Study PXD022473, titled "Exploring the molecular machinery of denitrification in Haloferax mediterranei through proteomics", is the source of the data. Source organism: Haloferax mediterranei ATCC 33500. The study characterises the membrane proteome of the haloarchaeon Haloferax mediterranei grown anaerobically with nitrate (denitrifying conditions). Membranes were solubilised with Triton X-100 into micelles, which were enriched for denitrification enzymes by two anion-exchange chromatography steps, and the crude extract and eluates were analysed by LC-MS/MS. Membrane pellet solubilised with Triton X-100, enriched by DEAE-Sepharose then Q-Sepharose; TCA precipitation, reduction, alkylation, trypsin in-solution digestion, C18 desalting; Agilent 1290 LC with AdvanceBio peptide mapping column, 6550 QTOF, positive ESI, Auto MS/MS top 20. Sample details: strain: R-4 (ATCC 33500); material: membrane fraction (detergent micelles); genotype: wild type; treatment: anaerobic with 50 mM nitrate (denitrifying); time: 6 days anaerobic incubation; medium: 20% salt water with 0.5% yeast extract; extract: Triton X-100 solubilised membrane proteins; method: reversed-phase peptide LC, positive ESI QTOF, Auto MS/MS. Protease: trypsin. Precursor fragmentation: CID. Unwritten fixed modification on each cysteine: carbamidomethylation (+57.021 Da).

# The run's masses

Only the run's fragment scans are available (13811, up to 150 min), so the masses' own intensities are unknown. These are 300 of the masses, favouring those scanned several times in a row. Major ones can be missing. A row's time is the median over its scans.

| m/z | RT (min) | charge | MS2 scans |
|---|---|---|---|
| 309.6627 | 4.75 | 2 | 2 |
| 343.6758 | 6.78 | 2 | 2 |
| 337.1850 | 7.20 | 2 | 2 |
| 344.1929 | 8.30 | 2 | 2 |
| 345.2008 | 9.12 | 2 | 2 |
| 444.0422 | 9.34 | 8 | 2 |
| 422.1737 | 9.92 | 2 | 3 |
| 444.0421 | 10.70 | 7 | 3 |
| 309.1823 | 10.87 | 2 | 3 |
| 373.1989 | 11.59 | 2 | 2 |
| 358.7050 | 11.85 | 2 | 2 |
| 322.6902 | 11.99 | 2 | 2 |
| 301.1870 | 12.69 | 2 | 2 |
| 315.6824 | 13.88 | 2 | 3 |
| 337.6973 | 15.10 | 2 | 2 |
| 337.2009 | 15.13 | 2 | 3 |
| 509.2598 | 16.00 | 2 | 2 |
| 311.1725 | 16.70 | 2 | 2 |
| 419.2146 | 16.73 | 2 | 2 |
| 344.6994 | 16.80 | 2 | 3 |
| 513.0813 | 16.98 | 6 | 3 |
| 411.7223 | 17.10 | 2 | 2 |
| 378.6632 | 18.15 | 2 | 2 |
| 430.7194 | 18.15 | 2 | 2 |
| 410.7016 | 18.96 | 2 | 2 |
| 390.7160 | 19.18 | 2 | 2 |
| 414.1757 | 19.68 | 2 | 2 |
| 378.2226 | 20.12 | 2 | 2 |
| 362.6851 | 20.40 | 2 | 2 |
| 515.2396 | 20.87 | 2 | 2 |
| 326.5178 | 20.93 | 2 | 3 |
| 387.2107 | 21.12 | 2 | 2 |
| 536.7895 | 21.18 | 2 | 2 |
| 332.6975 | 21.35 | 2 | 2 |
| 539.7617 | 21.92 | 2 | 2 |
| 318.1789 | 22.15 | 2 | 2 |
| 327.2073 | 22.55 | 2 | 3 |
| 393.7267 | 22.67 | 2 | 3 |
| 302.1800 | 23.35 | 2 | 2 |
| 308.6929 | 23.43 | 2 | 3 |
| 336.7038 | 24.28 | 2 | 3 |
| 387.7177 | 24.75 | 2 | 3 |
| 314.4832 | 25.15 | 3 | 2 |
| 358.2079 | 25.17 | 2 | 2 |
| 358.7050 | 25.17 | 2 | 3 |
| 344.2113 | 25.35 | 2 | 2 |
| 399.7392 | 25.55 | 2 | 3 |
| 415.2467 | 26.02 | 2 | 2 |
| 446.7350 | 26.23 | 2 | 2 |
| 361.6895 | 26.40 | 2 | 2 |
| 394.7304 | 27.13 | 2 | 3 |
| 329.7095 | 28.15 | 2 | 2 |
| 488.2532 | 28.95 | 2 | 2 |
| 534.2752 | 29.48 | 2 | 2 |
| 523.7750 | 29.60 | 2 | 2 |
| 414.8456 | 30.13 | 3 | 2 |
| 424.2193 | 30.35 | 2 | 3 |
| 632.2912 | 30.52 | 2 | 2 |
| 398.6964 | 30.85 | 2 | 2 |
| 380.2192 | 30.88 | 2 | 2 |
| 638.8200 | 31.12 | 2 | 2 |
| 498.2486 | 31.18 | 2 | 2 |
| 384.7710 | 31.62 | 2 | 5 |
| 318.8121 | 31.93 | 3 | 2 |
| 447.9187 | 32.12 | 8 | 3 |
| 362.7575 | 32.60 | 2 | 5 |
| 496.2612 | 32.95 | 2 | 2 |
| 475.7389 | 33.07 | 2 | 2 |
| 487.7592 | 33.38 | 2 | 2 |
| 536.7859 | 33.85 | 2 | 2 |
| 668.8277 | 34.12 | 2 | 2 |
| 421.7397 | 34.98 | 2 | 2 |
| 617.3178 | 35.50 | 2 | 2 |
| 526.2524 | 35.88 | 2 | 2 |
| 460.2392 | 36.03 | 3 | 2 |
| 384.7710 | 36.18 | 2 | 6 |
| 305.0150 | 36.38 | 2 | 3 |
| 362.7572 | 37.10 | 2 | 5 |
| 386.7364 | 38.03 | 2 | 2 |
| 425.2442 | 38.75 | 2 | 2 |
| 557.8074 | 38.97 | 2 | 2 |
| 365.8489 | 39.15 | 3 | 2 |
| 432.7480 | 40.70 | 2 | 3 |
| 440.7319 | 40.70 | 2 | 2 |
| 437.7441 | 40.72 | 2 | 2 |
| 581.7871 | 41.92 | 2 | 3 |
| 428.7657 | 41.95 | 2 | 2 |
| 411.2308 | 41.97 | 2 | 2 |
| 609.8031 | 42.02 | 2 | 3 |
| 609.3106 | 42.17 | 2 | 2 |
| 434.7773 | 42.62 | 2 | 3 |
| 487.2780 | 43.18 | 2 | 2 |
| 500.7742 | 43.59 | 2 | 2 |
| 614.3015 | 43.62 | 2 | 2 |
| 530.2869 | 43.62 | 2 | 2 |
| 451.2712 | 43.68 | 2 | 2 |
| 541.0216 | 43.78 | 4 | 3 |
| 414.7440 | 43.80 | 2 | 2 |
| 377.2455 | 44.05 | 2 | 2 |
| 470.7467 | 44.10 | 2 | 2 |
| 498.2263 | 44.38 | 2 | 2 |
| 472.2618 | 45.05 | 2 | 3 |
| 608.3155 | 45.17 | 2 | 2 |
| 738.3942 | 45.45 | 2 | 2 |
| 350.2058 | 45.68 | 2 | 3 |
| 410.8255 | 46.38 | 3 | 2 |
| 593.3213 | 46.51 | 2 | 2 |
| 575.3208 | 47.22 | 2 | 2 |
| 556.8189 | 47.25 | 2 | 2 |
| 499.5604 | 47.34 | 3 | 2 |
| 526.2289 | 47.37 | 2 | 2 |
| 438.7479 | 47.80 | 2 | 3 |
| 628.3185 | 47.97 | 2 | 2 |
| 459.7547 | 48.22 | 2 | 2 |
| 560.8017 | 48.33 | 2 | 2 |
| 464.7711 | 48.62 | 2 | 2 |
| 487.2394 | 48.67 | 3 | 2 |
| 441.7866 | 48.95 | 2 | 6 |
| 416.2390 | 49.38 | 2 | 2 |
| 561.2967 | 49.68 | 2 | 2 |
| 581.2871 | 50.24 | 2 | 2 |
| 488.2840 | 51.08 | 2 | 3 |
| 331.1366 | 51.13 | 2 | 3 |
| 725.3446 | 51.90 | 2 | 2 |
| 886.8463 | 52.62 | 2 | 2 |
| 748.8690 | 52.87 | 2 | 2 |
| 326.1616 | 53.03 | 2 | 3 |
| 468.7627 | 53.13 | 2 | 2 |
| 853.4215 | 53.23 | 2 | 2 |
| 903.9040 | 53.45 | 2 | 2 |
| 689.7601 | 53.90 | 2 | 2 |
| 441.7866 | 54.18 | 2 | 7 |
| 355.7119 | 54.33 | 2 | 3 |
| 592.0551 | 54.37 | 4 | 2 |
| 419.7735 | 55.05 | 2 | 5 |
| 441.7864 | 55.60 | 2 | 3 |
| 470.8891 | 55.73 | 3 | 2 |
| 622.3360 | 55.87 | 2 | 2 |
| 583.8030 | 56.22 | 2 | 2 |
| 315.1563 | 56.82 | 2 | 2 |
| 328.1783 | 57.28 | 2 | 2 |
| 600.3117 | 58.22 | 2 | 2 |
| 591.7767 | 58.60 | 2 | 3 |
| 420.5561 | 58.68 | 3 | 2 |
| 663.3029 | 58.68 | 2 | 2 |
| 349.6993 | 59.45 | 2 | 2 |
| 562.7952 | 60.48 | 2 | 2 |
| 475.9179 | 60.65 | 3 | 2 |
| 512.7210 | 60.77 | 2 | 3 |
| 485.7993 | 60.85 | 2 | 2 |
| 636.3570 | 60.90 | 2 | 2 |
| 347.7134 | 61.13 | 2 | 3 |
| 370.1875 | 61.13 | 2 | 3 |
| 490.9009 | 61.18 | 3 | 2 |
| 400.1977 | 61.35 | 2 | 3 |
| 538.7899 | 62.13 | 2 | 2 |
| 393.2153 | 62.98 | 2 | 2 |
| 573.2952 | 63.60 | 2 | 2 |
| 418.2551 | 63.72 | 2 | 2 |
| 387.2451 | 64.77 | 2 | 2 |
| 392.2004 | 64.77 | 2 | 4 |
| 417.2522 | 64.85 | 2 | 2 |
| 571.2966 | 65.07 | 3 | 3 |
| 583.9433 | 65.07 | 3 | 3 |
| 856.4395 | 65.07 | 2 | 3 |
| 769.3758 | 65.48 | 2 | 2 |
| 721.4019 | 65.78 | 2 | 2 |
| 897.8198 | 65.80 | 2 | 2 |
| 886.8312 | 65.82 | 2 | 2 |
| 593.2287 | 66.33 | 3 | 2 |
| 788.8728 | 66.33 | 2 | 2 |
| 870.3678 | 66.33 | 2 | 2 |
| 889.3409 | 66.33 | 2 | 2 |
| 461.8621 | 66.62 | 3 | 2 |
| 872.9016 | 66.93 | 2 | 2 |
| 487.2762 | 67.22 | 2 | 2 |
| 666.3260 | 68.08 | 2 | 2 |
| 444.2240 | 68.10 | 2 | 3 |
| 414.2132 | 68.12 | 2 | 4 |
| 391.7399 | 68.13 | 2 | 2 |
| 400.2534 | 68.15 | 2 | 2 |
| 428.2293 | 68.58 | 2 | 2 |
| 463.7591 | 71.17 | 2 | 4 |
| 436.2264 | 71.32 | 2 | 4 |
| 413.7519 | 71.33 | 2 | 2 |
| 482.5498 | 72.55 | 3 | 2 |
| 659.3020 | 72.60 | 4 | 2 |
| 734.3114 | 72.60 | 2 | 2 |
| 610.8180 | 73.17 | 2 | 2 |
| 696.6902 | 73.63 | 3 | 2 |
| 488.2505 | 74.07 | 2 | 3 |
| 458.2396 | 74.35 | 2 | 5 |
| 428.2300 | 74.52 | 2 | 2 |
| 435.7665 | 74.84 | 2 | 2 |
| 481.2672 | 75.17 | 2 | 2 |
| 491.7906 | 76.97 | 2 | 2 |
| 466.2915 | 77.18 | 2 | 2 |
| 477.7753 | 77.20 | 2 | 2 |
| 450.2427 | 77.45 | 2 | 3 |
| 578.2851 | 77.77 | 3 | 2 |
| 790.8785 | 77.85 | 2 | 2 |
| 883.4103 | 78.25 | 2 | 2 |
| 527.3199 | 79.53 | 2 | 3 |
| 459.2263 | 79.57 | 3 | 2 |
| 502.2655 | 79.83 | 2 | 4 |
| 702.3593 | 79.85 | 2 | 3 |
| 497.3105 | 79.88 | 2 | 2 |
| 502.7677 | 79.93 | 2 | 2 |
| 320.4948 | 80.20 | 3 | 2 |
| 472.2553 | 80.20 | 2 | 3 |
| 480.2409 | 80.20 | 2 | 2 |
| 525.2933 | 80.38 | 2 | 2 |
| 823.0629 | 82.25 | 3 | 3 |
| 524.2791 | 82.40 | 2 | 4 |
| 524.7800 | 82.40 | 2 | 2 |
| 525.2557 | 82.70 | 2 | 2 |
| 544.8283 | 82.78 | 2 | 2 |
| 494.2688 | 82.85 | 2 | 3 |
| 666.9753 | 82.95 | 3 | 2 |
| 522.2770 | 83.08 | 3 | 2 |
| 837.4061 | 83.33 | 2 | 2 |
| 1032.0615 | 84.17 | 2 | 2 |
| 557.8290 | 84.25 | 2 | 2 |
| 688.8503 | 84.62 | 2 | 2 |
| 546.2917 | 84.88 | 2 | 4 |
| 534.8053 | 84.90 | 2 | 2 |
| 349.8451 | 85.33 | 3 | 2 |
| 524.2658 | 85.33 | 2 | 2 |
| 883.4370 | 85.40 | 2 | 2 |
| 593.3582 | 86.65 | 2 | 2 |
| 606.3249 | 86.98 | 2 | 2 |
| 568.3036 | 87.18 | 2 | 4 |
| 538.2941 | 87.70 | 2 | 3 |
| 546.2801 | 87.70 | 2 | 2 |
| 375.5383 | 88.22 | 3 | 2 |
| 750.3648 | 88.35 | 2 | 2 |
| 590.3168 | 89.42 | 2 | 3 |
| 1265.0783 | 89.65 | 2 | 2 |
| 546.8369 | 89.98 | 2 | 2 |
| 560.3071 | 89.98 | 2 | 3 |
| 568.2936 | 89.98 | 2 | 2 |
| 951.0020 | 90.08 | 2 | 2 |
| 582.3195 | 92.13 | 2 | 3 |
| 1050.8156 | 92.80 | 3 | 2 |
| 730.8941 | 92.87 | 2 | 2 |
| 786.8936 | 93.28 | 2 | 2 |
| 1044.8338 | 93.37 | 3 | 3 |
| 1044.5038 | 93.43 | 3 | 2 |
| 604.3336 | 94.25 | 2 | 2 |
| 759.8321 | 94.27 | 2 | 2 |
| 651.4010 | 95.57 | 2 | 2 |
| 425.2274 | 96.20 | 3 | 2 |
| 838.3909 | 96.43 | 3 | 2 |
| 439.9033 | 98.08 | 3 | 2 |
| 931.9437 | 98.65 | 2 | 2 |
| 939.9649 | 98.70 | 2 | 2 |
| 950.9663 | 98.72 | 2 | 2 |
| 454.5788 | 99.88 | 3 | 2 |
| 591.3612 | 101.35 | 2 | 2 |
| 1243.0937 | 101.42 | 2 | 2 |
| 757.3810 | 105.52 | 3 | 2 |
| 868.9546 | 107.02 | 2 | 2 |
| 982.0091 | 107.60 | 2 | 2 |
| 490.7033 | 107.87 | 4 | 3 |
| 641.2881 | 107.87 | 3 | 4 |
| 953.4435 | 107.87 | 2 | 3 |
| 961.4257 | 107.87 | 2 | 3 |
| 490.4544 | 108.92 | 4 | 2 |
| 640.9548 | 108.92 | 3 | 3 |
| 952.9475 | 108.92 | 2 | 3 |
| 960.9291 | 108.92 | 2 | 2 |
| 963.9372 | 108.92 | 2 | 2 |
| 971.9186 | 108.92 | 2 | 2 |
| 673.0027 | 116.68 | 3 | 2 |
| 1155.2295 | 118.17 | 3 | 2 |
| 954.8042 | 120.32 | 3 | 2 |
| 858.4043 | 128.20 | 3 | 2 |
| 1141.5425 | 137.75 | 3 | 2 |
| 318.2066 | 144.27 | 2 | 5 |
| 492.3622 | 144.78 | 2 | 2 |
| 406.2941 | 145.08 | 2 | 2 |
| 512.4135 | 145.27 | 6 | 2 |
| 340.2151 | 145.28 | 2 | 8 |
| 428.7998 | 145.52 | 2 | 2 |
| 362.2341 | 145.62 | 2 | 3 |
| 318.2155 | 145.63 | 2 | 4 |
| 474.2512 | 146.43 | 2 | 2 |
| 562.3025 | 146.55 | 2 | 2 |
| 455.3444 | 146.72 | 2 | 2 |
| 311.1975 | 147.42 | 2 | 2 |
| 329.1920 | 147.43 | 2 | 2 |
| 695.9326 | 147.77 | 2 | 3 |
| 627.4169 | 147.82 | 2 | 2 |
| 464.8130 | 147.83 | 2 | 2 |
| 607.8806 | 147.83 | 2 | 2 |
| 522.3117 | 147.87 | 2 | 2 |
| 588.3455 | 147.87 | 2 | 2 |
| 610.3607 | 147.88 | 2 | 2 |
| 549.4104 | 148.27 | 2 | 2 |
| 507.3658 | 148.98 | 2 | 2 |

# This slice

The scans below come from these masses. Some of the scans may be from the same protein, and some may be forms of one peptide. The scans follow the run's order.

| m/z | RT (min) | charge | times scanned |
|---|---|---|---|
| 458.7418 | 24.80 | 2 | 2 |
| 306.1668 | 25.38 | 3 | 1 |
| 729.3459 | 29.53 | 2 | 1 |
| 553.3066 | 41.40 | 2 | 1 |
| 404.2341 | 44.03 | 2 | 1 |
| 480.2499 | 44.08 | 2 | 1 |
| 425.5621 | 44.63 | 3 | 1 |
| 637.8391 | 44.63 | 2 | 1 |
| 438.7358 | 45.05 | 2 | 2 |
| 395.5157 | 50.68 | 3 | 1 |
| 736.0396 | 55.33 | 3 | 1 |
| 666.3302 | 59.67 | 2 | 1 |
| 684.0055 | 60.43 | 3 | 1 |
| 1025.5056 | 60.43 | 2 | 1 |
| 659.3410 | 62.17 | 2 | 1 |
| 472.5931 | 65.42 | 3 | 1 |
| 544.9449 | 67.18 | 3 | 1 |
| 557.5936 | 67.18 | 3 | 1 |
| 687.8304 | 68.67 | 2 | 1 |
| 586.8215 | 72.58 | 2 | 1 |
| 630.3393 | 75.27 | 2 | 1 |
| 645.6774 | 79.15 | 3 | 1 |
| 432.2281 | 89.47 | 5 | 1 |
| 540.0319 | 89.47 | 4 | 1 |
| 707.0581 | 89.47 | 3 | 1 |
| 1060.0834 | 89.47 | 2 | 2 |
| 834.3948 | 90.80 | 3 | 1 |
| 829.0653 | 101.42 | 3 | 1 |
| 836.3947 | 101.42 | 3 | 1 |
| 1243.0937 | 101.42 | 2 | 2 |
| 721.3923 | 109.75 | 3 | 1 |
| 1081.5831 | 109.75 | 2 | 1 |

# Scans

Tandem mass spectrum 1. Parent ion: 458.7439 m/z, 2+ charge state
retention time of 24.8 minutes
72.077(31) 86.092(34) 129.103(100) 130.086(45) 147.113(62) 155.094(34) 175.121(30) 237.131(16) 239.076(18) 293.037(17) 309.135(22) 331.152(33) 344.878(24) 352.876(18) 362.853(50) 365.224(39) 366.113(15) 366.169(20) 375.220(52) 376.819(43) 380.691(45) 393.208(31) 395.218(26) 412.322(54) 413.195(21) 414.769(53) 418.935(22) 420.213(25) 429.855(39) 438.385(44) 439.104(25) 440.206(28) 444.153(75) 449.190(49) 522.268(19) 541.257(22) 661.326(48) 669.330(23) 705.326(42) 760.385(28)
Matched peaks: 147.113 (y1), 661.326 (y5), 760.385 (y6), 522.268 (b5), 669.330 (b6), 130.086 (y1-17), 375.220 (b4-18), 129.103 (a2)
Matches:
1) GVVHEFTK - 0.90

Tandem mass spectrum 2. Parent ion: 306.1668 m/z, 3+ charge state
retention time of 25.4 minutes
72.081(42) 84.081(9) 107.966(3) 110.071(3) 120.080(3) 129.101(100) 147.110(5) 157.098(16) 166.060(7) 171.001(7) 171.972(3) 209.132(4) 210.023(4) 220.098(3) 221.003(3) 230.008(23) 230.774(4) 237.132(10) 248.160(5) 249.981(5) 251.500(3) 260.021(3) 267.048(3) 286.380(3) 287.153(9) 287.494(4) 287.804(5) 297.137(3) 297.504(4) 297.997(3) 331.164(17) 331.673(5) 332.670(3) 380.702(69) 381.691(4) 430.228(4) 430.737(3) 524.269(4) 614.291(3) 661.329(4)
Matched peaks: 147.110 (y1), 248.160 (y2), 524.269 (y4), 661.329 (y5), 331.164 (y5^2), 380.702 (y6^2), 157.098 (b2), 129.101 (a2), 237.132 (int VH), 72.081 (imm(V)), 84.081 (imm(K-17)), 110.071 (imm(H)), 120.080 (imm(F))
Matches:
1) GVVHEFTK - 0.99

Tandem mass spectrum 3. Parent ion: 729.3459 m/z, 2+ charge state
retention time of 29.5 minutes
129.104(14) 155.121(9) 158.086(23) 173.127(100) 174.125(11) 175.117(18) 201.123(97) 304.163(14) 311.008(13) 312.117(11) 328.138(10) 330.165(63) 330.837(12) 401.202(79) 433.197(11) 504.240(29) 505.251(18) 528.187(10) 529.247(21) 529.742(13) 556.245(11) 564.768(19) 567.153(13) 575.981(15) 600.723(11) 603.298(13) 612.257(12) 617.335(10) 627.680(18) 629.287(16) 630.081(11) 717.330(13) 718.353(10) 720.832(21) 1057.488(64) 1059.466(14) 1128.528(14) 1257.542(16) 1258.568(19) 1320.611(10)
Matched peaks: 175.117 (y1), 304.163 (y2), 504.240 (y4), 1057.488 (y9), 529.247 (y9^2), 1128.528 (y10), 564.768 (y10^2), 629.287 (y11^2), 201.123 (b2), 330.165 (b3), 401.202 (b4), 173.127 (a2), 720.832 (prec-17^2)
Matches:
1) TVEAPNENVAEER - 0.99

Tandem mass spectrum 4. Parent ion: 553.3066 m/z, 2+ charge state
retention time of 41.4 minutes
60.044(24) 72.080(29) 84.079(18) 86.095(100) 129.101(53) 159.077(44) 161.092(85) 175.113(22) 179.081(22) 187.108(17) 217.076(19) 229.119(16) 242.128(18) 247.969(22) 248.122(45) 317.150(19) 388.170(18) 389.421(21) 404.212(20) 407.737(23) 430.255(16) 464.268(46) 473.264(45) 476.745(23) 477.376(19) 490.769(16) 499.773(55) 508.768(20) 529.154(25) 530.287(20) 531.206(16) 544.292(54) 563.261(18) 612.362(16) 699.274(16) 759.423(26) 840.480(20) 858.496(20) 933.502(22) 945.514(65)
Matched peaks: 161.092 (y2), 248.122 (y3), 563.261 (y6), 759.423 (b7), 858.496 (b8), 945.514 (b9), 473.264 (b9^2), 612.362 (b6-18), 840.480 (b8-18), 464.268 (b9-18^2), 499.773 (b10-18^2), 159.077 (int SA), 187.108 (int VS), 229.119 (int EV), 60.044 (imm(S)), 72.080 (imm(V)), 86.095 (imm(L/I))
Matches:
1) TKVTLSEVSAA - 0.90

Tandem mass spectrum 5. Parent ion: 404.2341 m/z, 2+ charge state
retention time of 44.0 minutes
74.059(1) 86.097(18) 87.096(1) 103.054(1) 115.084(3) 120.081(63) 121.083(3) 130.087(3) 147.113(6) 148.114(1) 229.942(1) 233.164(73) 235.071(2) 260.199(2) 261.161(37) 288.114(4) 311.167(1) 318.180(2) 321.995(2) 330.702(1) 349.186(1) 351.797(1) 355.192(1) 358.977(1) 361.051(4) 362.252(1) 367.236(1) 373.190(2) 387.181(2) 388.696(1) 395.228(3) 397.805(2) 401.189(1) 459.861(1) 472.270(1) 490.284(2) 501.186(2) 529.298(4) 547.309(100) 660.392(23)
Matched peaks: 147.113 (y1), 260.199 (y2), 490.284 (y4), 547.309 (y5), 660.392 (y6), 330.702 (y6^2), 261.161 (b2), 318.180 (b3), 130.087 (y1-17), 472.270 (y4-18), 529.298 (y5-18), 233.164 (a2), 395.228 (prec-18^2), 74.059 (imm(T)), 86.097 (imm(L/I)), 120.081 (imm(F)), 121.083 (imm(F) M+1), 148.114 (y1 M+1)
Matches:
1) FLGETLK - 0.98

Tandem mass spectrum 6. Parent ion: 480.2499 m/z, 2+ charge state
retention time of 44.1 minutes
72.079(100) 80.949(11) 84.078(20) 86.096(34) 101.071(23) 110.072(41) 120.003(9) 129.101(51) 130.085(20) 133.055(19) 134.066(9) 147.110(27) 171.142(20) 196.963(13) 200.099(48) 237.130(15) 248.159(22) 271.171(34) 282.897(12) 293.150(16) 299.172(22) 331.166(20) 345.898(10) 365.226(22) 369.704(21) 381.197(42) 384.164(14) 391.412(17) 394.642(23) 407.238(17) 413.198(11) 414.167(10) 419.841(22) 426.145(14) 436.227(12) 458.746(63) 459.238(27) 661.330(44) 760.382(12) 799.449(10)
Compared with scan 2, the neutral mass is about 43.01 Da heavier. Recurring here: that scan's y1, y2, y5 and y5^2. Moved by the same mass: that scan's b2 to 200.099.
Matched peaks: 147.110 (y1), 248.159 (y2), 661.330 (y5), 331.166 (y5^2), 760.382 (y6), 200.099 (b2), 299.172 (b3), 436.227 (b4), 129.101 (y1-18), 130.085 (y1-17), 271.171 (a3), 72.079 (imm(V)), 110.072 (imm(H))
Matches:
1) (carb)-GVVHEFTK - 0.85
2) another sequence or form - 0.15

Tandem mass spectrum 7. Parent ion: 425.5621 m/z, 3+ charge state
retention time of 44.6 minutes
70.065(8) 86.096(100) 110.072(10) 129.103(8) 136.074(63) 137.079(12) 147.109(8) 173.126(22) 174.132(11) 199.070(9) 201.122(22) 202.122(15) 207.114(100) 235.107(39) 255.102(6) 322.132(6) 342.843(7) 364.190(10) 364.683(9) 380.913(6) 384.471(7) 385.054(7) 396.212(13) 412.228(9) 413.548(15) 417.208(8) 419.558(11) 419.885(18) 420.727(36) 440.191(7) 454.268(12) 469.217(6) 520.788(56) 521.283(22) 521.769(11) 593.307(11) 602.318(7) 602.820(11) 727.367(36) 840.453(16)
Matched peaks: 454.268 (y4), 727.367 (y7), 364.190 (y7^2), 840.453 (y8), 420.727 (y8^2), 520.788 (y10^2), 602.318 (y11^2), 235.107 (b2), 322.132 (b3), 129.103 (y1-18), 593.307 (y11-18^2), 417.208 (b4-18), 207.114 (a2), 419.558 (prec-18^3), 419.885 (prec-17^3), 173.126 (int SL-28), 201.122 (int SL), 86.096 (imm(L/I)), 110.072 (imm(H)), 136.074 (imm(Y)), 602.820 (y11^2 M+1)
Matches:
1) AYSLIGSEHGIK - 0.90

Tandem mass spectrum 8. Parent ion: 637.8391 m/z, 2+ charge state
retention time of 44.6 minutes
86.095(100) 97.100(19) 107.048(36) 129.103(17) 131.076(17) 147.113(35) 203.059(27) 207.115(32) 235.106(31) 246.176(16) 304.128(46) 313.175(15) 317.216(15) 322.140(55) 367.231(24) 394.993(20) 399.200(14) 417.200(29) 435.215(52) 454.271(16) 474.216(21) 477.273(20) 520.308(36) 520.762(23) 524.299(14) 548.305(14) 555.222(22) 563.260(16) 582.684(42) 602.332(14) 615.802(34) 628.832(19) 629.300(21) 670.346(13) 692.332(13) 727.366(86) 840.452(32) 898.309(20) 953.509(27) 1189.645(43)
Same neutral mass as scan 7, in a different charge state and at about the same time. Shared peaks include scan 7's b2, b3, y4, y7 and y8.
Matched peaks: 147.113 (y1), 317.216 (y3), 454.271 (y4), 670.346 (y6), 727.366 (y7), 840.452 (y8), 477.273 (y9^2), 235.106 (b2), 322.140 (b3), 435.215 (b4), 548.305 (b5), 129.103 (y1-18), 304.128 (b3-18), 207.115 (a2), 520.308 (a5), 628.832 (prec-18^2), 86.095 (imm(L/I))
Matches:
1) AYSLIGSEHGIK - 0.99

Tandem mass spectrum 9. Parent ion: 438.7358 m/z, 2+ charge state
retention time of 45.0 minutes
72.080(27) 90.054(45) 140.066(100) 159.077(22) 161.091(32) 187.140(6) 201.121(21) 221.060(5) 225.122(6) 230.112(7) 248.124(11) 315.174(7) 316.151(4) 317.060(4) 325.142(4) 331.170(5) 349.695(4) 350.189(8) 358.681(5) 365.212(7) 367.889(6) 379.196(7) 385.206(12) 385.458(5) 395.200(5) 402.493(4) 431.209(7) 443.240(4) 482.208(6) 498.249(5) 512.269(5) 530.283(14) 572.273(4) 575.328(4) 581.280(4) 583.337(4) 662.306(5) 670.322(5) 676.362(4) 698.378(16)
Relative to scan 4, this peptide measures about 229.14 Da lighter. Shared peaks include scan 4's y2 and y3. Moved by the same mass: that scan's b7 to 530.283 (b5 here).
Matched peaks: 90.054 (y1), 161.091 (y2), 248.124 (y3), 676.362 (y7), 201.121 (b2), 530.283 (b5), 230.112 (y3-18), 512.269 (b5-18), 698.378 (b7-18), 316.151 (int SEV), 431.209 (int TLSE), 72.080 (imm(V))
Matches:
1) VTLSEVSAA - 0.99

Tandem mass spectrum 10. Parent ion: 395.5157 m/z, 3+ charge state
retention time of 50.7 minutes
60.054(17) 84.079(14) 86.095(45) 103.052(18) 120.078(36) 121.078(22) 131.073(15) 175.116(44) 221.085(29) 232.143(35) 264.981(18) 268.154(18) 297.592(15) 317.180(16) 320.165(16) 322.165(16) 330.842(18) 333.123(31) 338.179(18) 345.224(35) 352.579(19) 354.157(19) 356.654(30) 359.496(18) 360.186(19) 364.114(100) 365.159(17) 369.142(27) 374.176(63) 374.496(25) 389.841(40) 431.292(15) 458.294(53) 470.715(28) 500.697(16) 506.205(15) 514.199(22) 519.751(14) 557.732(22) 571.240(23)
Matched peaks: -
Matches: unassigned

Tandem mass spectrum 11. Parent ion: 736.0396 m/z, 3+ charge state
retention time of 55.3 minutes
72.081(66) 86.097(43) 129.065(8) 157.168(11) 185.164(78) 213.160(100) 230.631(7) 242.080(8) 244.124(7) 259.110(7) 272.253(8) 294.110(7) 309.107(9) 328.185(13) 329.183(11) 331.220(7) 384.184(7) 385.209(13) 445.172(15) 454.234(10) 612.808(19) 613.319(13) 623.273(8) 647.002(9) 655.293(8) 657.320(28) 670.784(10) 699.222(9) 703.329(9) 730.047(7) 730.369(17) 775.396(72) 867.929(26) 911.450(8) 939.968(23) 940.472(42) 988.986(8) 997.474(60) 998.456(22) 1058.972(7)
Matched peaks: 331.220 (y2), 230.631 (y3^2), 775.396 (y14^2), 867.929 (y16^2), 911.450 (y17^2), 939.968 (y18^2), 997.474 (y19^2), 213.160 (b2), 328.185 (b3), 385.209 (b4), 657.320 (b7), 988.986 (y19-17^2), 454.234 (b5-18), 185.164 (a2), 730.047 (prec-18^3), 730.369 (prec-17^3), 72.081 (imm(V)), 86.097 (imm(L/I)), 940.472 (y18^2 M+1)
Matches:
1) VLDGSGQPIDGGPEIVPDERR - 0.90

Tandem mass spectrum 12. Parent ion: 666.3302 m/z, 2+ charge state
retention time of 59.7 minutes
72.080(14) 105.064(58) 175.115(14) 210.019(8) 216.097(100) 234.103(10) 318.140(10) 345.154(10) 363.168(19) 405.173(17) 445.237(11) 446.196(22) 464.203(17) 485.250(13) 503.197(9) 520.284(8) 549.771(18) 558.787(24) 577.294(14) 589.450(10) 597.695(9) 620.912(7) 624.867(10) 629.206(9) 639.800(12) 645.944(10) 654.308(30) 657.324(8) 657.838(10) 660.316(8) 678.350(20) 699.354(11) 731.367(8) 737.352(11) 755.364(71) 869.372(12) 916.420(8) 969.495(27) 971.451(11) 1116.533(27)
Matched peaks: 175.115 (y1), 654.308 (y6), 755.364 (y7), 969.495 (y9), 485.250 (y9^2), 558.787 (y10^2), 216.097 (b2), 363.168 (b3), 464.203 (b4), 577.294 (b5), 678.350 (b6), 737.352 (y7-18), 549.771 (y10-18^2), 345.154 (b3-18), 446.196 (b4-18), 657.324 (prec-18^2)
Matches:
1) SQFTITGSFTSR - 0.90

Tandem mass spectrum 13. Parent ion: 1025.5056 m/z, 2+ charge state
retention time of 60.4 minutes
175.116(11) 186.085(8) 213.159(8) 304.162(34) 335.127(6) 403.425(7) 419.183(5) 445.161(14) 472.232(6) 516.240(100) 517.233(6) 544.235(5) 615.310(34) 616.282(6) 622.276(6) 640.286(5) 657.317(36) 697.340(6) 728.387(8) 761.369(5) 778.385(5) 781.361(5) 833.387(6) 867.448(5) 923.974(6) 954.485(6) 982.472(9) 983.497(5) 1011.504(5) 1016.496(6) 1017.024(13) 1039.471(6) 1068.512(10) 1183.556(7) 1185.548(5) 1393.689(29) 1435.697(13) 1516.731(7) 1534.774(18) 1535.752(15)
Compared with scan 11, this peptide measures about 156.10 Da lighter. Shared peaks include that scan's b2 and b7. Shifted by that mass, divided by the ion's charge: scan 11's y2 to 175.116 (y1 here), y14^2 to 697.340 (y13^2 here), y17^2 to 833.387 (y16^2 here).
Matched peaks: 175.116 (y1), 304.162 (y2), 419.183 (y3), 516.240 (y4), 615.310 (y5), 728.387 (y6), 954.485 (y8), 1011.504 (y9), 1068.512 (y10), 1183.556 (y11), 1393.689 (y13), 697.340 (y13^2), 761.369 (y14^2), 833.387 (y16^2), 213.159 (b2), 472.232 (b5), 657.317 (b7), 867.448 (b9), 982.472 (b10), 1435.697 (b15), 1534.774 (b16), 781.361 (y15-17^2), 640.286 (b7-17), 1516.731 (b16-18), 1016.496 (prec-18^2), 186.085 (int GQ)
Matches:
1) VLDGSGQPIDGGPEIVPDER - 0.99

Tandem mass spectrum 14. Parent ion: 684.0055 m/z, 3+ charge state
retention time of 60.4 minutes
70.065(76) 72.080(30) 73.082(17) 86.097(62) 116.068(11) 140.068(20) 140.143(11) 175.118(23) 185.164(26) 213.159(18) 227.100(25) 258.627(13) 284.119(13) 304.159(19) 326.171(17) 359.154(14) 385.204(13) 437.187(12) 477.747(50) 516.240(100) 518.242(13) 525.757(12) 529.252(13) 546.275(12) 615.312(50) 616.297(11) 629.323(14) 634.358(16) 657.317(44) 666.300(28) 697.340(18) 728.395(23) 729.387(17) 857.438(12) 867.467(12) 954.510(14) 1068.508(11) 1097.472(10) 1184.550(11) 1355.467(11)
Same neutral mass as scan 13, in a different charge state and at about the same time. The peaks in common include that scan's b7, b9, y1, y2, y4, y5, y6 and y13^2.
Matched peaks: 175.118 (y1), 304.159 (y2), 516.240 (y4), 258.627 (y4^2), 615.312 (y5), 728.395 (y6), 857.438 (y7), 477.747 (y8^2), 697.340 (y13^2), 213.159 (b2), 385.204 (b4), 529.252 (b6), 657.317 (b7), 867.467 (b9), 525.757 (y10-18^2), 185.164 (a2), 629.323 (a7), 227.100 (int PE), 326.171 (int PID), 70.065 (imm(P)), 72.080 (imm(V)), 86.097 (imm(L/I))
Matches:
1) VLDGSGQPIDGGPEIVPDER - 0.99

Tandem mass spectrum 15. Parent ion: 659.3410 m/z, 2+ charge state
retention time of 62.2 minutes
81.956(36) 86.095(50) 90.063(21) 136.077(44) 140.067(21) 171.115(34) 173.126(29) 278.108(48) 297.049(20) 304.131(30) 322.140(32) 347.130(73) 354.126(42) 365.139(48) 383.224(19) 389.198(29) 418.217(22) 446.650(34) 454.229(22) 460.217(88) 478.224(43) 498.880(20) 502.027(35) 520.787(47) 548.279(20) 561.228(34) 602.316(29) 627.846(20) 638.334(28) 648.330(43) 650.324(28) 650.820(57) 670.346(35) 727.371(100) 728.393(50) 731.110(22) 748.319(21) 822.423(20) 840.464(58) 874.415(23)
Relative to scan 7, this peptide measures about 43.00 Da heavier. Shared peaks include that scan's y7, y8, y10^2 and y11^2. Shifted by that mass: scan 7's b2 to 278.108, b3 to 365.139.
Matched peaks: 670.346 (y6), 727.371 (y7), 840.464 (y8), 520.787 (y10^2), 602.316 (y11^2), 278.108 (b2), 365.139 (b3), 478.224 (b4), 648.330 (b6), 347.130 (b3-18), 460.217 (b4-18), 650.324 (prec-18^2), 650.820 (prec-17^2), 86.095 (imm(L/I)), 136.077 (imm(Y))
Matches:
1) (carb)-AYSLIGSEHGIK - 0.85
2) another sequence or form - 0.15

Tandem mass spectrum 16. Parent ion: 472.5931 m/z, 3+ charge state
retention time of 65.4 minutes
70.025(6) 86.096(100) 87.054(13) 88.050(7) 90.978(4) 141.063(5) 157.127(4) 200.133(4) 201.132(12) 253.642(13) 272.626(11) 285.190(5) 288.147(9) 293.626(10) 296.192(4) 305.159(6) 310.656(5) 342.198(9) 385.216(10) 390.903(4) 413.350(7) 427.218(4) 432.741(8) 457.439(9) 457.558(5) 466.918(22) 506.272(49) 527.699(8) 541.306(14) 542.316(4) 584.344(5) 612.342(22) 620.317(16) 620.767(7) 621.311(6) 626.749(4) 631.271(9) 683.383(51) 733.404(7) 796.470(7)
Matched peaks: 506.272 (y4), 253.642 (y4^2), 620.317 (y5), 310.656 (y5^2), 733.404 (y6), 385.216 (b3), 541.306 (b5), 612.342 (b6), 683.383 (b7), 342.198 (b7^2), 796.470 (b8), 466.918 (prec-17^3), 86.096 (imm(L/I)), 87.054 (imm(N))
Matches:
1) RDIVGAAINPFSR - 0.99

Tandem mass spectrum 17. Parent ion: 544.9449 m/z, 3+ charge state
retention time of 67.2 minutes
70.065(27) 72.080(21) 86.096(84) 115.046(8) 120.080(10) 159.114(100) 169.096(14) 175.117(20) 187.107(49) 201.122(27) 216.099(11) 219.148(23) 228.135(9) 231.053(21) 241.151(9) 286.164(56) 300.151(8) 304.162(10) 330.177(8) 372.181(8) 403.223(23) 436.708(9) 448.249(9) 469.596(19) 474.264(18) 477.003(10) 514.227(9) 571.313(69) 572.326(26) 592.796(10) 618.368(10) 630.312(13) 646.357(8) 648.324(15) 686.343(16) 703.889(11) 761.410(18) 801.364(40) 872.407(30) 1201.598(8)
Matched peaks: 175.117 (y1), 304.162 (y2), 403.223 (y3), 474.264 (y4), 571.313 (y5), 286.164 (y5^2), 686.343 (y6), 801.364 (y7), 872.407 (y8), 436.708 (y8^2), 187.107 (b2), 648.324 (b6), 761.410 (b7), 169.096 (b2-18), 630.312 (b6-18), 159.114 (a2), 216.099 (int TN), 228.135 (int NL), 300.151 (int LAD), 70.065 (imm(P)), 72.080 (imm(V)), 86.096 (imm(L/I)), 120.080 (imm(F))
Matches:
1) SVVFTNLADDPAVER - 0.99

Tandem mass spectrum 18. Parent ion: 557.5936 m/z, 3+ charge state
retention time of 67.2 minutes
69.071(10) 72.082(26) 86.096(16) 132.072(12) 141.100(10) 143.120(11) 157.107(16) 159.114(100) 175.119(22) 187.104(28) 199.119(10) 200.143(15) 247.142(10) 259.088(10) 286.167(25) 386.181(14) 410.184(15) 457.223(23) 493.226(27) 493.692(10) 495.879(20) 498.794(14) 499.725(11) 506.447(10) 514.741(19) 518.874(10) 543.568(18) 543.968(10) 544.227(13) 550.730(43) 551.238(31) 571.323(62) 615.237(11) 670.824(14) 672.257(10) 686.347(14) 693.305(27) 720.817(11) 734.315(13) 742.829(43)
Matched peaks: 175.119 (y1), 571.323 (y5), 286.167 (y5^2), 686.347 (y6), 693.305 (y12^2), 742.829 (y13^2), 187.104 (b2), 157.107 (y1-18), 734.315 (y13-17^2), 159.114 (a2), 247.142 (int VF), 72.082 (imm(V)), 86.096 (imm(L/I))
Matches:
1) SVVFTNLADDPAVER + a calcium ion in place of two protons (+37.947 Da) (site open) - 0.40
2) another sequence or form - 0.60

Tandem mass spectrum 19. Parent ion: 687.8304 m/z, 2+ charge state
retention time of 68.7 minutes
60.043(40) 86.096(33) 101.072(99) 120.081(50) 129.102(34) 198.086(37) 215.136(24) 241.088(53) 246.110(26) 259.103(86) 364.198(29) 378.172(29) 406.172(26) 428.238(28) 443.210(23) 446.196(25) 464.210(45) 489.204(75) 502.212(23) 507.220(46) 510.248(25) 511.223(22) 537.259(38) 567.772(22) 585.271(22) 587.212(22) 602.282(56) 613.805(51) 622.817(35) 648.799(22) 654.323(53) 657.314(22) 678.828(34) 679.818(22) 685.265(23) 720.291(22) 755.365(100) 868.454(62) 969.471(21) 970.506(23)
Compared with scan 12, the neutral mass is about 43.00 Da heavier. The peaks in common include that scan's y6 and y7. Moved by the same mass: that scan's b2 to 259.103, b3 to 406.172.
Matched peaks: 654.323 (y6), 755.365 (y7), 868.454 (y8), 622.817 (y11^2), 259.103 (b2), 406.172 (b3), 507.220 (b4), 613.805 (y11-18^2), 489.204 (b4-18), 378.172 (a3), 678.828 (prec-18^2), 246.110 (int TGS), 60.043 (imm(S)), 86.096 (imm(L/I)), 101.072 (imm(Q)), 120.081 (imm(F))
Matches:
1) (carb)-SQFTITGSFTSR - 0.90

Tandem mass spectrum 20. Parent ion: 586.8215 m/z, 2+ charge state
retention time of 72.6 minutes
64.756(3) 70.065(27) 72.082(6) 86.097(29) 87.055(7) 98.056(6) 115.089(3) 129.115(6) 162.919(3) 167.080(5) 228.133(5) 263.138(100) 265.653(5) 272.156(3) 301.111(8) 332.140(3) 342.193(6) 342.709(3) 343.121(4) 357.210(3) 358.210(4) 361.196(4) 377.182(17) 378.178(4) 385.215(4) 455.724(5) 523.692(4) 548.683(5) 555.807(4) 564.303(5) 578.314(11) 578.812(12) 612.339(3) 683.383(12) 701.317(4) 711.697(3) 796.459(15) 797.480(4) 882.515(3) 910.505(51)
Compared with scan 16, this peptide measures about 243.13 Da lighter. Shared peaks include scan 16's b3, b6, b7, b7^2 and b8. Moved by the same mass: that scan's y4 to 263.138 (y2 here), y5 to 377.182 (y3 here).
Matched peaks: 263.138 (y2), 377.182 (y3), 385.215 (b3), 612.339 (b6), 683.383 (b7), 342.193 (b7^2), 796.459 (b8), 910.505 (b9), 129.115 (a1), 882.515 (a9), 578.314 (prec-17^2), 228.133 (int IN), 70.065 (imm(P)), 72.082 (imm(V)), 86.097 (imm(L/I)), 87.055 (imm(N)), 578.812 (prec-17^2 M+1)
Matches:
1) RDIVGAAINPF - 0.98

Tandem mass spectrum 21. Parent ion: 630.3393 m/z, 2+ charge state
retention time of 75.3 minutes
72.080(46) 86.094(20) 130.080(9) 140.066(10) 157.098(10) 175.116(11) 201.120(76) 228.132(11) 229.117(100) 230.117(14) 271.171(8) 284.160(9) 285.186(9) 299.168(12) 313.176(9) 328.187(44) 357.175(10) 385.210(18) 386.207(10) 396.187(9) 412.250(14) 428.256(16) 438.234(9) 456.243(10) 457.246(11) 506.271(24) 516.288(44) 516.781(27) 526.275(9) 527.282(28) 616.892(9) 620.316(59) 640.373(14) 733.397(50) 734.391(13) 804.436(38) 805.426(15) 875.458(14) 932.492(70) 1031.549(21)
Against scan 16, the neutral mass is about 156.09 Da lighter. The peaks in common include scan 16's y4, y5 and y6. Shifted by that mass: scan 16's b3 to 229.117 (b2 here), b5 to 385.210 (b4 here), b6 to 456.243 (b5 here), b7 to 527.282 (b6 here), b8 to 640.373 (b7 here).
Matched peaks: 175.116 (y1), 506.271 (y4), 620.316 (y5), 733.397 (y6), 804.436 (y7), 875.458 (y8), 438.234 (y8^2), 932.492 (y9), 1031.549 (y10), 516.288 (y10^2), 229.117 (b2), 328.187 (b3), 385.210 (b4), 456.243 (b5), 527.282 (b6), 640.373 (b7), 201.120 (a2), 157.098 (int VG), 228.132 (int IN), 299.168 (int AIN), 72.080 (imm(V)), 86.094 (imm(L/I))
Matches:
1) DIVGAAINPFSR - 0.99

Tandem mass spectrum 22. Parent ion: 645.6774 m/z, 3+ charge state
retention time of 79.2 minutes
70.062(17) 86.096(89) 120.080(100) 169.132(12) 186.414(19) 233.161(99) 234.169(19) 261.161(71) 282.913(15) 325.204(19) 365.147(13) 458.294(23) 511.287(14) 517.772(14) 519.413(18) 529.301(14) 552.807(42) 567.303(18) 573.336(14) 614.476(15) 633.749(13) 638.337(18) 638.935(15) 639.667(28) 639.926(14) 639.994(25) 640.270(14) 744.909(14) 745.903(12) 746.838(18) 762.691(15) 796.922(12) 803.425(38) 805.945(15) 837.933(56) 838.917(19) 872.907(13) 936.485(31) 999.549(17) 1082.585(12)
Matched peaks: 573.336 (y5), 803.425 (y7), 999.549 (y9), 744.909 (y13^2), 837.933 (y15^2), 261.161 (b2), 936.485 (b8), 1082.585 (y10-64), 805.945 (y15-64^2), 86.096 (imm(L/I)), 120.080 (imm(F))
Matches:
1) FLGETLKM(ox)PVTEDLLGR - 0.90

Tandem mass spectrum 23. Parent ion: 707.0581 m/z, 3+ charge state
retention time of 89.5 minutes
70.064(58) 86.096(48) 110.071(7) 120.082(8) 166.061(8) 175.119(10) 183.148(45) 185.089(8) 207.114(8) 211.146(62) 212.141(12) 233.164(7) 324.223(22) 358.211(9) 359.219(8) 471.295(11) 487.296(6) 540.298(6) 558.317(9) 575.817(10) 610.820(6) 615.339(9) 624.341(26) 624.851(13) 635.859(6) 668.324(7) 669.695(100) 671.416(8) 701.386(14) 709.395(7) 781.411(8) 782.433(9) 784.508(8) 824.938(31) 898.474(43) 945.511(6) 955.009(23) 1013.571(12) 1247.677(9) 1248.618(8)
Matched peaks: 175.119 (y1), 487.296 (y4), 671.416 (y6), 784.508 (y7), 1013.571 (y9), 575.817 (y10^2), 1247.677 (y11), 624.341 (y11^2), 709.395 (y13^2), 781.411 (y15^2), 824.938 (y16^2), 898.474 (y17^2), 955.009 (y18^2), 211.146 (b2), 324.223 (b3), 471.295 (b4), 558.317 (b5), 615.339 (b6), 610.820 (b12^2), 668.324 (b13^2), 183.148 (a2), 701.386 (prec-17^3), 358.211 (int PIF), 70.064 (imm(P)), 86.096 (imm(L/I)), 110.071 (imm(H)), 120.082 (imm(F))
Matches:
1) LPIFSGSGLPHNDLALQIAR - 0.99

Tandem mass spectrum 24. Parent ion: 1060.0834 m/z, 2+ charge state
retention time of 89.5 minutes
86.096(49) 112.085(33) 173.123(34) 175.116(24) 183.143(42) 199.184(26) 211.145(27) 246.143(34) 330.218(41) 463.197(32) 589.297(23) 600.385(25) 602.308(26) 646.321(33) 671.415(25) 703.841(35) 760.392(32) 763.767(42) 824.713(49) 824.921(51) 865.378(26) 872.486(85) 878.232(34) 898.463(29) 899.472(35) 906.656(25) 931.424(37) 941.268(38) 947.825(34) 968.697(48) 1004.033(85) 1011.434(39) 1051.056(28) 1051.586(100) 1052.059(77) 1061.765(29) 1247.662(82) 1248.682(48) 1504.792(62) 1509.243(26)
The same neutral mass as scan 23, in a different charge state and at about the same time. The peaks in common include scan 23's b2, y1, y6, y11, y16^2 and y17^2.
Matched peaks: 175.116 (y1), 600.385 (y5), 671.415 (y6), 1247.662 (y11), 1504.792 (y14), 824.921 (y16^2), 898.463 (y17^2), 211.145 (b2), 872.486 (b9), 760.392 (b15^2), 602.308 (b12-17^2), 1051.056 (prec-18^2), 1051.586 (prec-17^2), 589.297 (int PIFSGS), 86.096 (imm(L/I)), 112.085 (imm(R-17))
Matches:
1) LPIFSGSGLPHNDLALQIAR - 0.90

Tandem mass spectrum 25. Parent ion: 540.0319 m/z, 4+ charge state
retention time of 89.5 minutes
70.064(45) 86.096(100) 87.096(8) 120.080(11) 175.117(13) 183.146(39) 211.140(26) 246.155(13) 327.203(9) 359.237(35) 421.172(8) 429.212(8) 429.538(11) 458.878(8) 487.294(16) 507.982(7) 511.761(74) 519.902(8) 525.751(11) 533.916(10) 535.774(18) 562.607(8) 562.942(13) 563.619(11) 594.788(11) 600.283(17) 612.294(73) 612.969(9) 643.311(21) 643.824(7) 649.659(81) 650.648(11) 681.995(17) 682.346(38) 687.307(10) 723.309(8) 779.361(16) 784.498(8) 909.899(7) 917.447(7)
Compared with scan 23, the neutral mass is about 37.95 Da heavier. Shared peaks include scan 23's b2, y1, y4 and y7. Moved by the same mass, divided by the ion's charge: that scan's b13^2 to 687.307, y10^2 to 594.788, y11^2 to 643.311, y17^2 to 917.447.
Matched peaks: 175.117 (y1), 246.155 (y2), 359.237 (y3), 487.294 (y4), 784.498 (y7), 594.788 (y10^2), 643.311 (y11^2), 429.212 (y11^3), 562.942 (y16^3), 917.447 (y17^2), 649.659 (y18^3), 511.761 (y19^4), 211.140 (b2), 687.307 (b13^2), 779.361 (b15^2), 183.146 (a2), 535.774 (prec-17^4), 70.064 (imm(P)), 86.096 (imm(L/I)), 120.080 (imm(F))
Matches:
1) LPIFSGSGLPHNDLALQIAR with a calcium ion in place of two protons (+37.947 Da); the site is not settled - 0.90

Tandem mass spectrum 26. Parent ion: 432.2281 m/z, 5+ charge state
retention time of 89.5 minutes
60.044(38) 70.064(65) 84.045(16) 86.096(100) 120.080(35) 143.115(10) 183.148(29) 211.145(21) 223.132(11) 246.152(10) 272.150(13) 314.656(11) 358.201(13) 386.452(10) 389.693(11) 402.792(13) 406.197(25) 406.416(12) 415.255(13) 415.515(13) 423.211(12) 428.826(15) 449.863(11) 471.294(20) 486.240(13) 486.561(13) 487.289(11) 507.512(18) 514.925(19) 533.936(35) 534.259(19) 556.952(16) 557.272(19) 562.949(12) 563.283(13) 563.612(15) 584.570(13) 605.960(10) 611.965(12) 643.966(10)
Same neutral mass and time as scan 25, whose b2, y2, y4 and y16^3 recur. So this is probably the same peptide, although on its own this scan gives no match.
Matched peaks: -
Matches: unidentified

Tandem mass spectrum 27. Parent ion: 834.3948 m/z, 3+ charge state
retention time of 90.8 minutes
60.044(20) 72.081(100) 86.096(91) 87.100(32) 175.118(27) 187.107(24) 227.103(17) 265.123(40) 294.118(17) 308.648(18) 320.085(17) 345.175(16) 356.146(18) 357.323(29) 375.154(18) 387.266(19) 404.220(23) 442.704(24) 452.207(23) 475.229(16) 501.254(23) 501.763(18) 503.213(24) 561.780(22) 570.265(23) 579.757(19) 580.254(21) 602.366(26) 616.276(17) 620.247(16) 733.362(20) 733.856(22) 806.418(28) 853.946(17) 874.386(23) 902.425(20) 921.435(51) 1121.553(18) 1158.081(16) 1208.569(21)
Matched peaks: 175.118 (y1), 387.266 (y3), 602.366 (y5), 806.418 (y7), 921.435 (y8), 1121.553 (y10), 1208.569 (y11), 733.362 (y14^2), 853.946 (y16^2), 265.123 (a2), 187.107 (int VS), 227.103 (int PE), 345.175 (int TGVS), 503.213 (int PEEF), 60.044 (imm(S)), 72.081 (imm(V)), 86.096 (imm(L/I))
Matches:
1) EYPEEFIQTGVSSIDGM(ox)NTLVR - 0.90

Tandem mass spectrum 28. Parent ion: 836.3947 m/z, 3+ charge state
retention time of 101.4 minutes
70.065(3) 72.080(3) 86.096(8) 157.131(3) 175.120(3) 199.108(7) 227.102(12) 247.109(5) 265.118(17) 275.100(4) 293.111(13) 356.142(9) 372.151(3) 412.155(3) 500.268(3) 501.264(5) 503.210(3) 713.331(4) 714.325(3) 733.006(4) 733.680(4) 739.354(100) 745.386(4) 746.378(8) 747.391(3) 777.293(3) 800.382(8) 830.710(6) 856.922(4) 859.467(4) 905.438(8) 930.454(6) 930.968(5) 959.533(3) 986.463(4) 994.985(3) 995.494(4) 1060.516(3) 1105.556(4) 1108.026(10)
Matched peaks: -
Matches: no peptide assigned

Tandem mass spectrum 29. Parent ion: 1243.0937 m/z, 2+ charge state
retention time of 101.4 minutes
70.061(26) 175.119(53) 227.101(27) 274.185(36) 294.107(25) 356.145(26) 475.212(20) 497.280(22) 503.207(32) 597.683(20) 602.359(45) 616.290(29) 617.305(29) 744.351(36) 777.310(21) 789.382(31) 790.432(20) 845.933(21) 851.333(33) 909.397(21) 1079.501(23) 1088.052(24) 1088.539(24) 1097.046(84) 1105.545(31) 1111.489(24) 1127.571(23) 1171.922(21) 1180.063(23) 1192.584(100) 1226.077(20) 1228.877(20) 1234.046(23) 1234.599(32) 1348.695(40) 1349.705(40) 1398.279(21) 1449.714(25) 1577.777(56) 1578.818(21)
Compared with scan 27, this peptide measures about 15.99 Da lighter. Shared peaks include that scan's y1 and y5. Moved by the same mass, divided by the ion's charge: scan 27's y7 to 790.432, y10 to 1105.545, y11 to 1192.584, y16^2 to 845.933.
Matched peaks: 175.119 (y1), 274.185 (y2), 602.359 (y5), 790.432 (y7), 1105.545 (y10), 1192.584 (y11), 1348.695 (y13), 1449.714 (y14), 1577.777 (y15), 789.382 (y15^2), 845.933 (y16^2), 1097.046 (y20^2), 1088.539 (y10-17), 1088.052 (y20-18^2), 777.310 (b6-18), 1234.599 (prec-17^2), 227.101 (int PE), 356.145 (int PEE), 503.207 (int PEEF), 616.290 (int PEEFI), 744.351 (int PEEFIQ), 1349.705 (y13 M+1)
Matches:
1) EYPEEFIQTGVSSIDGMNTLVR - 0.90

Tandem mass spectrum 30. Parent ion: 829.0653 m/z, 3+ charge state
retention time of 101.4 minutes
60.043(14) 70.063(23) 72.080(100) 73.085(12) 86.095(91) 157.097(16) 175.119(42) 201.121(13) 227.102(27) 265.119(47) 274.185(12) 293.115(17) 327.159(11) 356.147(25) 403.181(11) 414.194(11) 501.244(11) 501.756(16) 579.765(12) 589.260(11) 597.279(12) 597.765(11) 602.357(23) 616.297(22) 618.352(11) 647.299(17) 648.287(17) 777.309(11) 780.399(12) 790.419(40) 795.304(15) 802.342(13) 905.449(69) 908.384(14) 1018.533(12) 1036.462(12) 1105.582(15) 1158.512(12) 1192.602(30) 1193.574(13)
The same neutral mass as scan 29, in a different charge state and at about the same time. Recurring here: that scan's y1, y2, y5, y7 and y11.
Matched peaks: 175.119 (y1), 274.185 (y2), 602.357 (y5), 790.419 (y7), 905.449 (y8), 1018.533 (y9), 1105.582 (y10), 1192.602 (y11), 293.115 (b2), 795.304 (b6), 1036.462 (b8), 780.399 (y15-18^2), 777.309 (b6-18), 265.119 (a2), 157.097 (int GV), 201.121 (int SI), 227.102 (int PE), 356.147 (int PEE), 403.181 (int SSID), 616.297 (int PEEFI), 70.063 (imm(P)), 72.080 (imm(V)), 86.095 (imm(L/I)), 73.085 (imm(V) M+1)
Matches:
1) EYPEEFIQTGVSSIDGMNTLVR - 0.99

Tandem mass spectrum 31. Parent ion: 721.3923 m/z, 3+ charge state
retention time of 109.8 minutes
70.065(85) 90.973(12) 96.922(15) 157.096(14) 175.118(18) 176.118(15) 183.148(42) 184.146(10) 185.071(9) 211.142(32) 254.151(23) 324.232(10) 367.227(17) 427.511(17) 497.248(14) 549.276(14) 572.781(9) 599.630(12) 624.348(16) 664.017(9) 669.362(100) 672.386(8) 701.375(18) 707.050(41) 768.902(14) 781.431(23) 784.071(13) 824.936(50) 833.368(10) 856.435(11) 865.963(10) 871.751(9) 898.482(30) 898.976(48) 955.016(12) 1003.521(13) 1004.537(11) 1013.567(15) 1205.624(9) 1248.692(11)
Matched peaks: 175.118 (y1), 1013.567 (y9), 624.348 (y11^2), 781.431 (y15^2), 824.936 (y16^2), 898.482 (y17^2), 955.016 (y18^2), 669.362 (y19^3), 157.096 (b1), 254.151 (b2), 672.386 (y12-17^2), 70.065 (imm(P)), 898.976 (y17^2 M+1)
Matches:
1) (carb)-LPIFSGSGLPHNDLALQIAR - 0.40
2) another sequence or form - 0.60

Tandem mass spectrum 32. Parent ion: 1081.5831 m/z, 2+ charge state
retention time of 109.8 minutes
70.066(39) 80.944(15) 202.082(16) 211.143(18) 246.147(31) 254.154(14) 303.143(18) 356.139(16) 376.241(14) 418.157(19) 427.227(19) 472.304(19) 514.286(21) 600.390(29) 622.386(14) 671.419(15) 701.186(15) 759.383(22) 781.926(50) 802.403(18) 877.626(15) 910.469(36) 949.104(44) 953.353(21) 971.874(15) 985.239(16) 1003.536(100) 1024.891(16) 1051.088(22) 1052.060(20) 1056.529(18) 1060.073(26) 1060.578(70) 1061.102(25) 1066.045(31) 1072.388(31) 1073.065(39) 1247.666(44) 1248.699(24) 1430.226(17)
Matched peaks: 600.390 (y5), 671.419 (y6), 1247.666 (y11), 1003.536 (y19^2), 254.154 (b2), 802.403 (b8), 1073.065 (prec-17^2), 202.082 (int GSG), 70.066 (imm(P))
Matches:
1) (carb)-LPIFSGSGLPHNDLALQIAR - 0.35
2) another sequence or form - 0.65

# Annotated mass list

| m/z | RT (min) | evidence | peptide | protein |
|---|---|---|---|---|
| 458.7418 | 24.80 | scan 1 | GVVHEFTK | rplX |
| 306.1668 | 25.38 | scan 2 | GVVHEFTK | rplX |
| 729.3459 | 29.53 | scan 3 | TVEAPNENVAEER | rplX |
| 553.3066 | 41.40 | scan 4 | TKVTLSEVSAA | rplX |
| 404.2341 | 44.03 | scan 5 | FLGETLK | atpB |
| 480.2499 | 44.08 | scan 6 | (carb)-GVVHEFTK | rplX |
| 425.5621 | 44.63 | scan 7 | AYSLIGSEHGIK | rplX |
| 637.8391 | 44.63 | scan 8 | AYSLIGSEHGIK | rplX |
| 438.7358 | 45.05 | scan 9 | VTLSEVSAA | rplX |
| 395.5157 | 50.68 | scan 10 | no label | - |
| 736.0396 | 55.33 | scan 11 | VLDGSGQPIDGGPEIVPDERR | atpB |
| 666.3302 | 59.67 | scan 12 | SQFTITGSFTSR | rplX |
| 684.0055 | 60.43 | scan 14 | VLDGSGQPIDGGPEIVPDER | atpB |
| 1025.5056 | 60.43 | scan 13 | VLDGSGQPIDGGPEIVPDER | atpB |
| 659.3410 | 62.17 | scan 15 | (carb)-AYSLIGSEHGIK | rplX |
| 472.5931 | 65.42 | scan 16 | RDIVGAAINPFSR | atpB |
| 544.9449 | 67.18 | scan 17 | SVVFTNLADDPAVER | atpB |
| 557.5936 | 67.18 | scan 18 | SVVFTNLADDPAVER with a calcium ion in place of two protons (+37.947 Da); the site is not settled (only a guess) | atpB, if the peptide is right |
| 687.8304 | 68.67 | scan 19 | (carb)-SQFTITGSFTSR | rplX |
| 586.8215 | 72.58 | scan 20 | RDIVGAAINPF | atpB |
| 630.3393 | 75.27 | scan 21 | DIVGAAINPFSR | atpB |
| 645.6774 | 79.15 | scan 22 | FLGETLKM(ox)PVTEDLLGR | atpB |
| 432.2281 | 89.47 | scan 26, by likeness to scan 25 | LPIFSGSGLPHNDLALQIAR plus a calcium ion in place of two protons (+37.947 Da), site not determined | atpB |
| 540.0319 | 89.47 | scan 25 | LPIFSGSGLPHNDLALQIAR and a calcium ion in place of two protons (+37.947 Da), position not fixed by the fragments | atpB |
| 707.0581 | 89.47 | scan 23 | LPIFSGSGLPHNDLALQIAR | atpB |
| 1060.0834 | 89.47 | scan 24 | LPIFSGSGLPHNDLALQIAR | atpB |
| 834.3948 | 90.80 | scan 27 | EYPEEFIQTGVSSIDGM(ox)NTLVR | atpB |
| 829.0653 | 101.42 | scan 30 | EYPEEFIQTGVSSIDGMNTLVR | atpB |
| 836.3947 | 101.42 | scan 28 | no label | - |
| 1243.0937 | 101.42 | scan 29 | EYPEEFIQTGVSSIDGMNTLVR | atpB |
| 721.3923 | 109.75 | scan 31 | (carb)-LPIFSGSGLPHNDLALQIAR (only a guess) | atpB, if the peptide is right |
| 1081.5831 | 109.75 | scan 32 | (carb)-LPIFSGSGLPHNDLALQIAR (only a guess) | atpB, if the peptide is right |

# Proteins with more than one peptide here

- Scans 1, 2, 3, 4, 6, 7, 8, 9, 12, 15 and 19: 6 peptides of Large ribosomal subunit protein eL20 (rplX, I3R0W1). These scans cover residues 2-46 and 48-58 of its 58 residues.
- Scans 5, 11, 13, 14, 16, 17, 20, 21, 22, 23, 24, 25, 27, 29 and 30: 10 peptides of A-type ATP synthase subunit B (atpB, I3R1D2). These scans cover residues 70-141, 145-164 and 210-224 of its 468 residues. Scans 18, 31 and 32 may belong here too.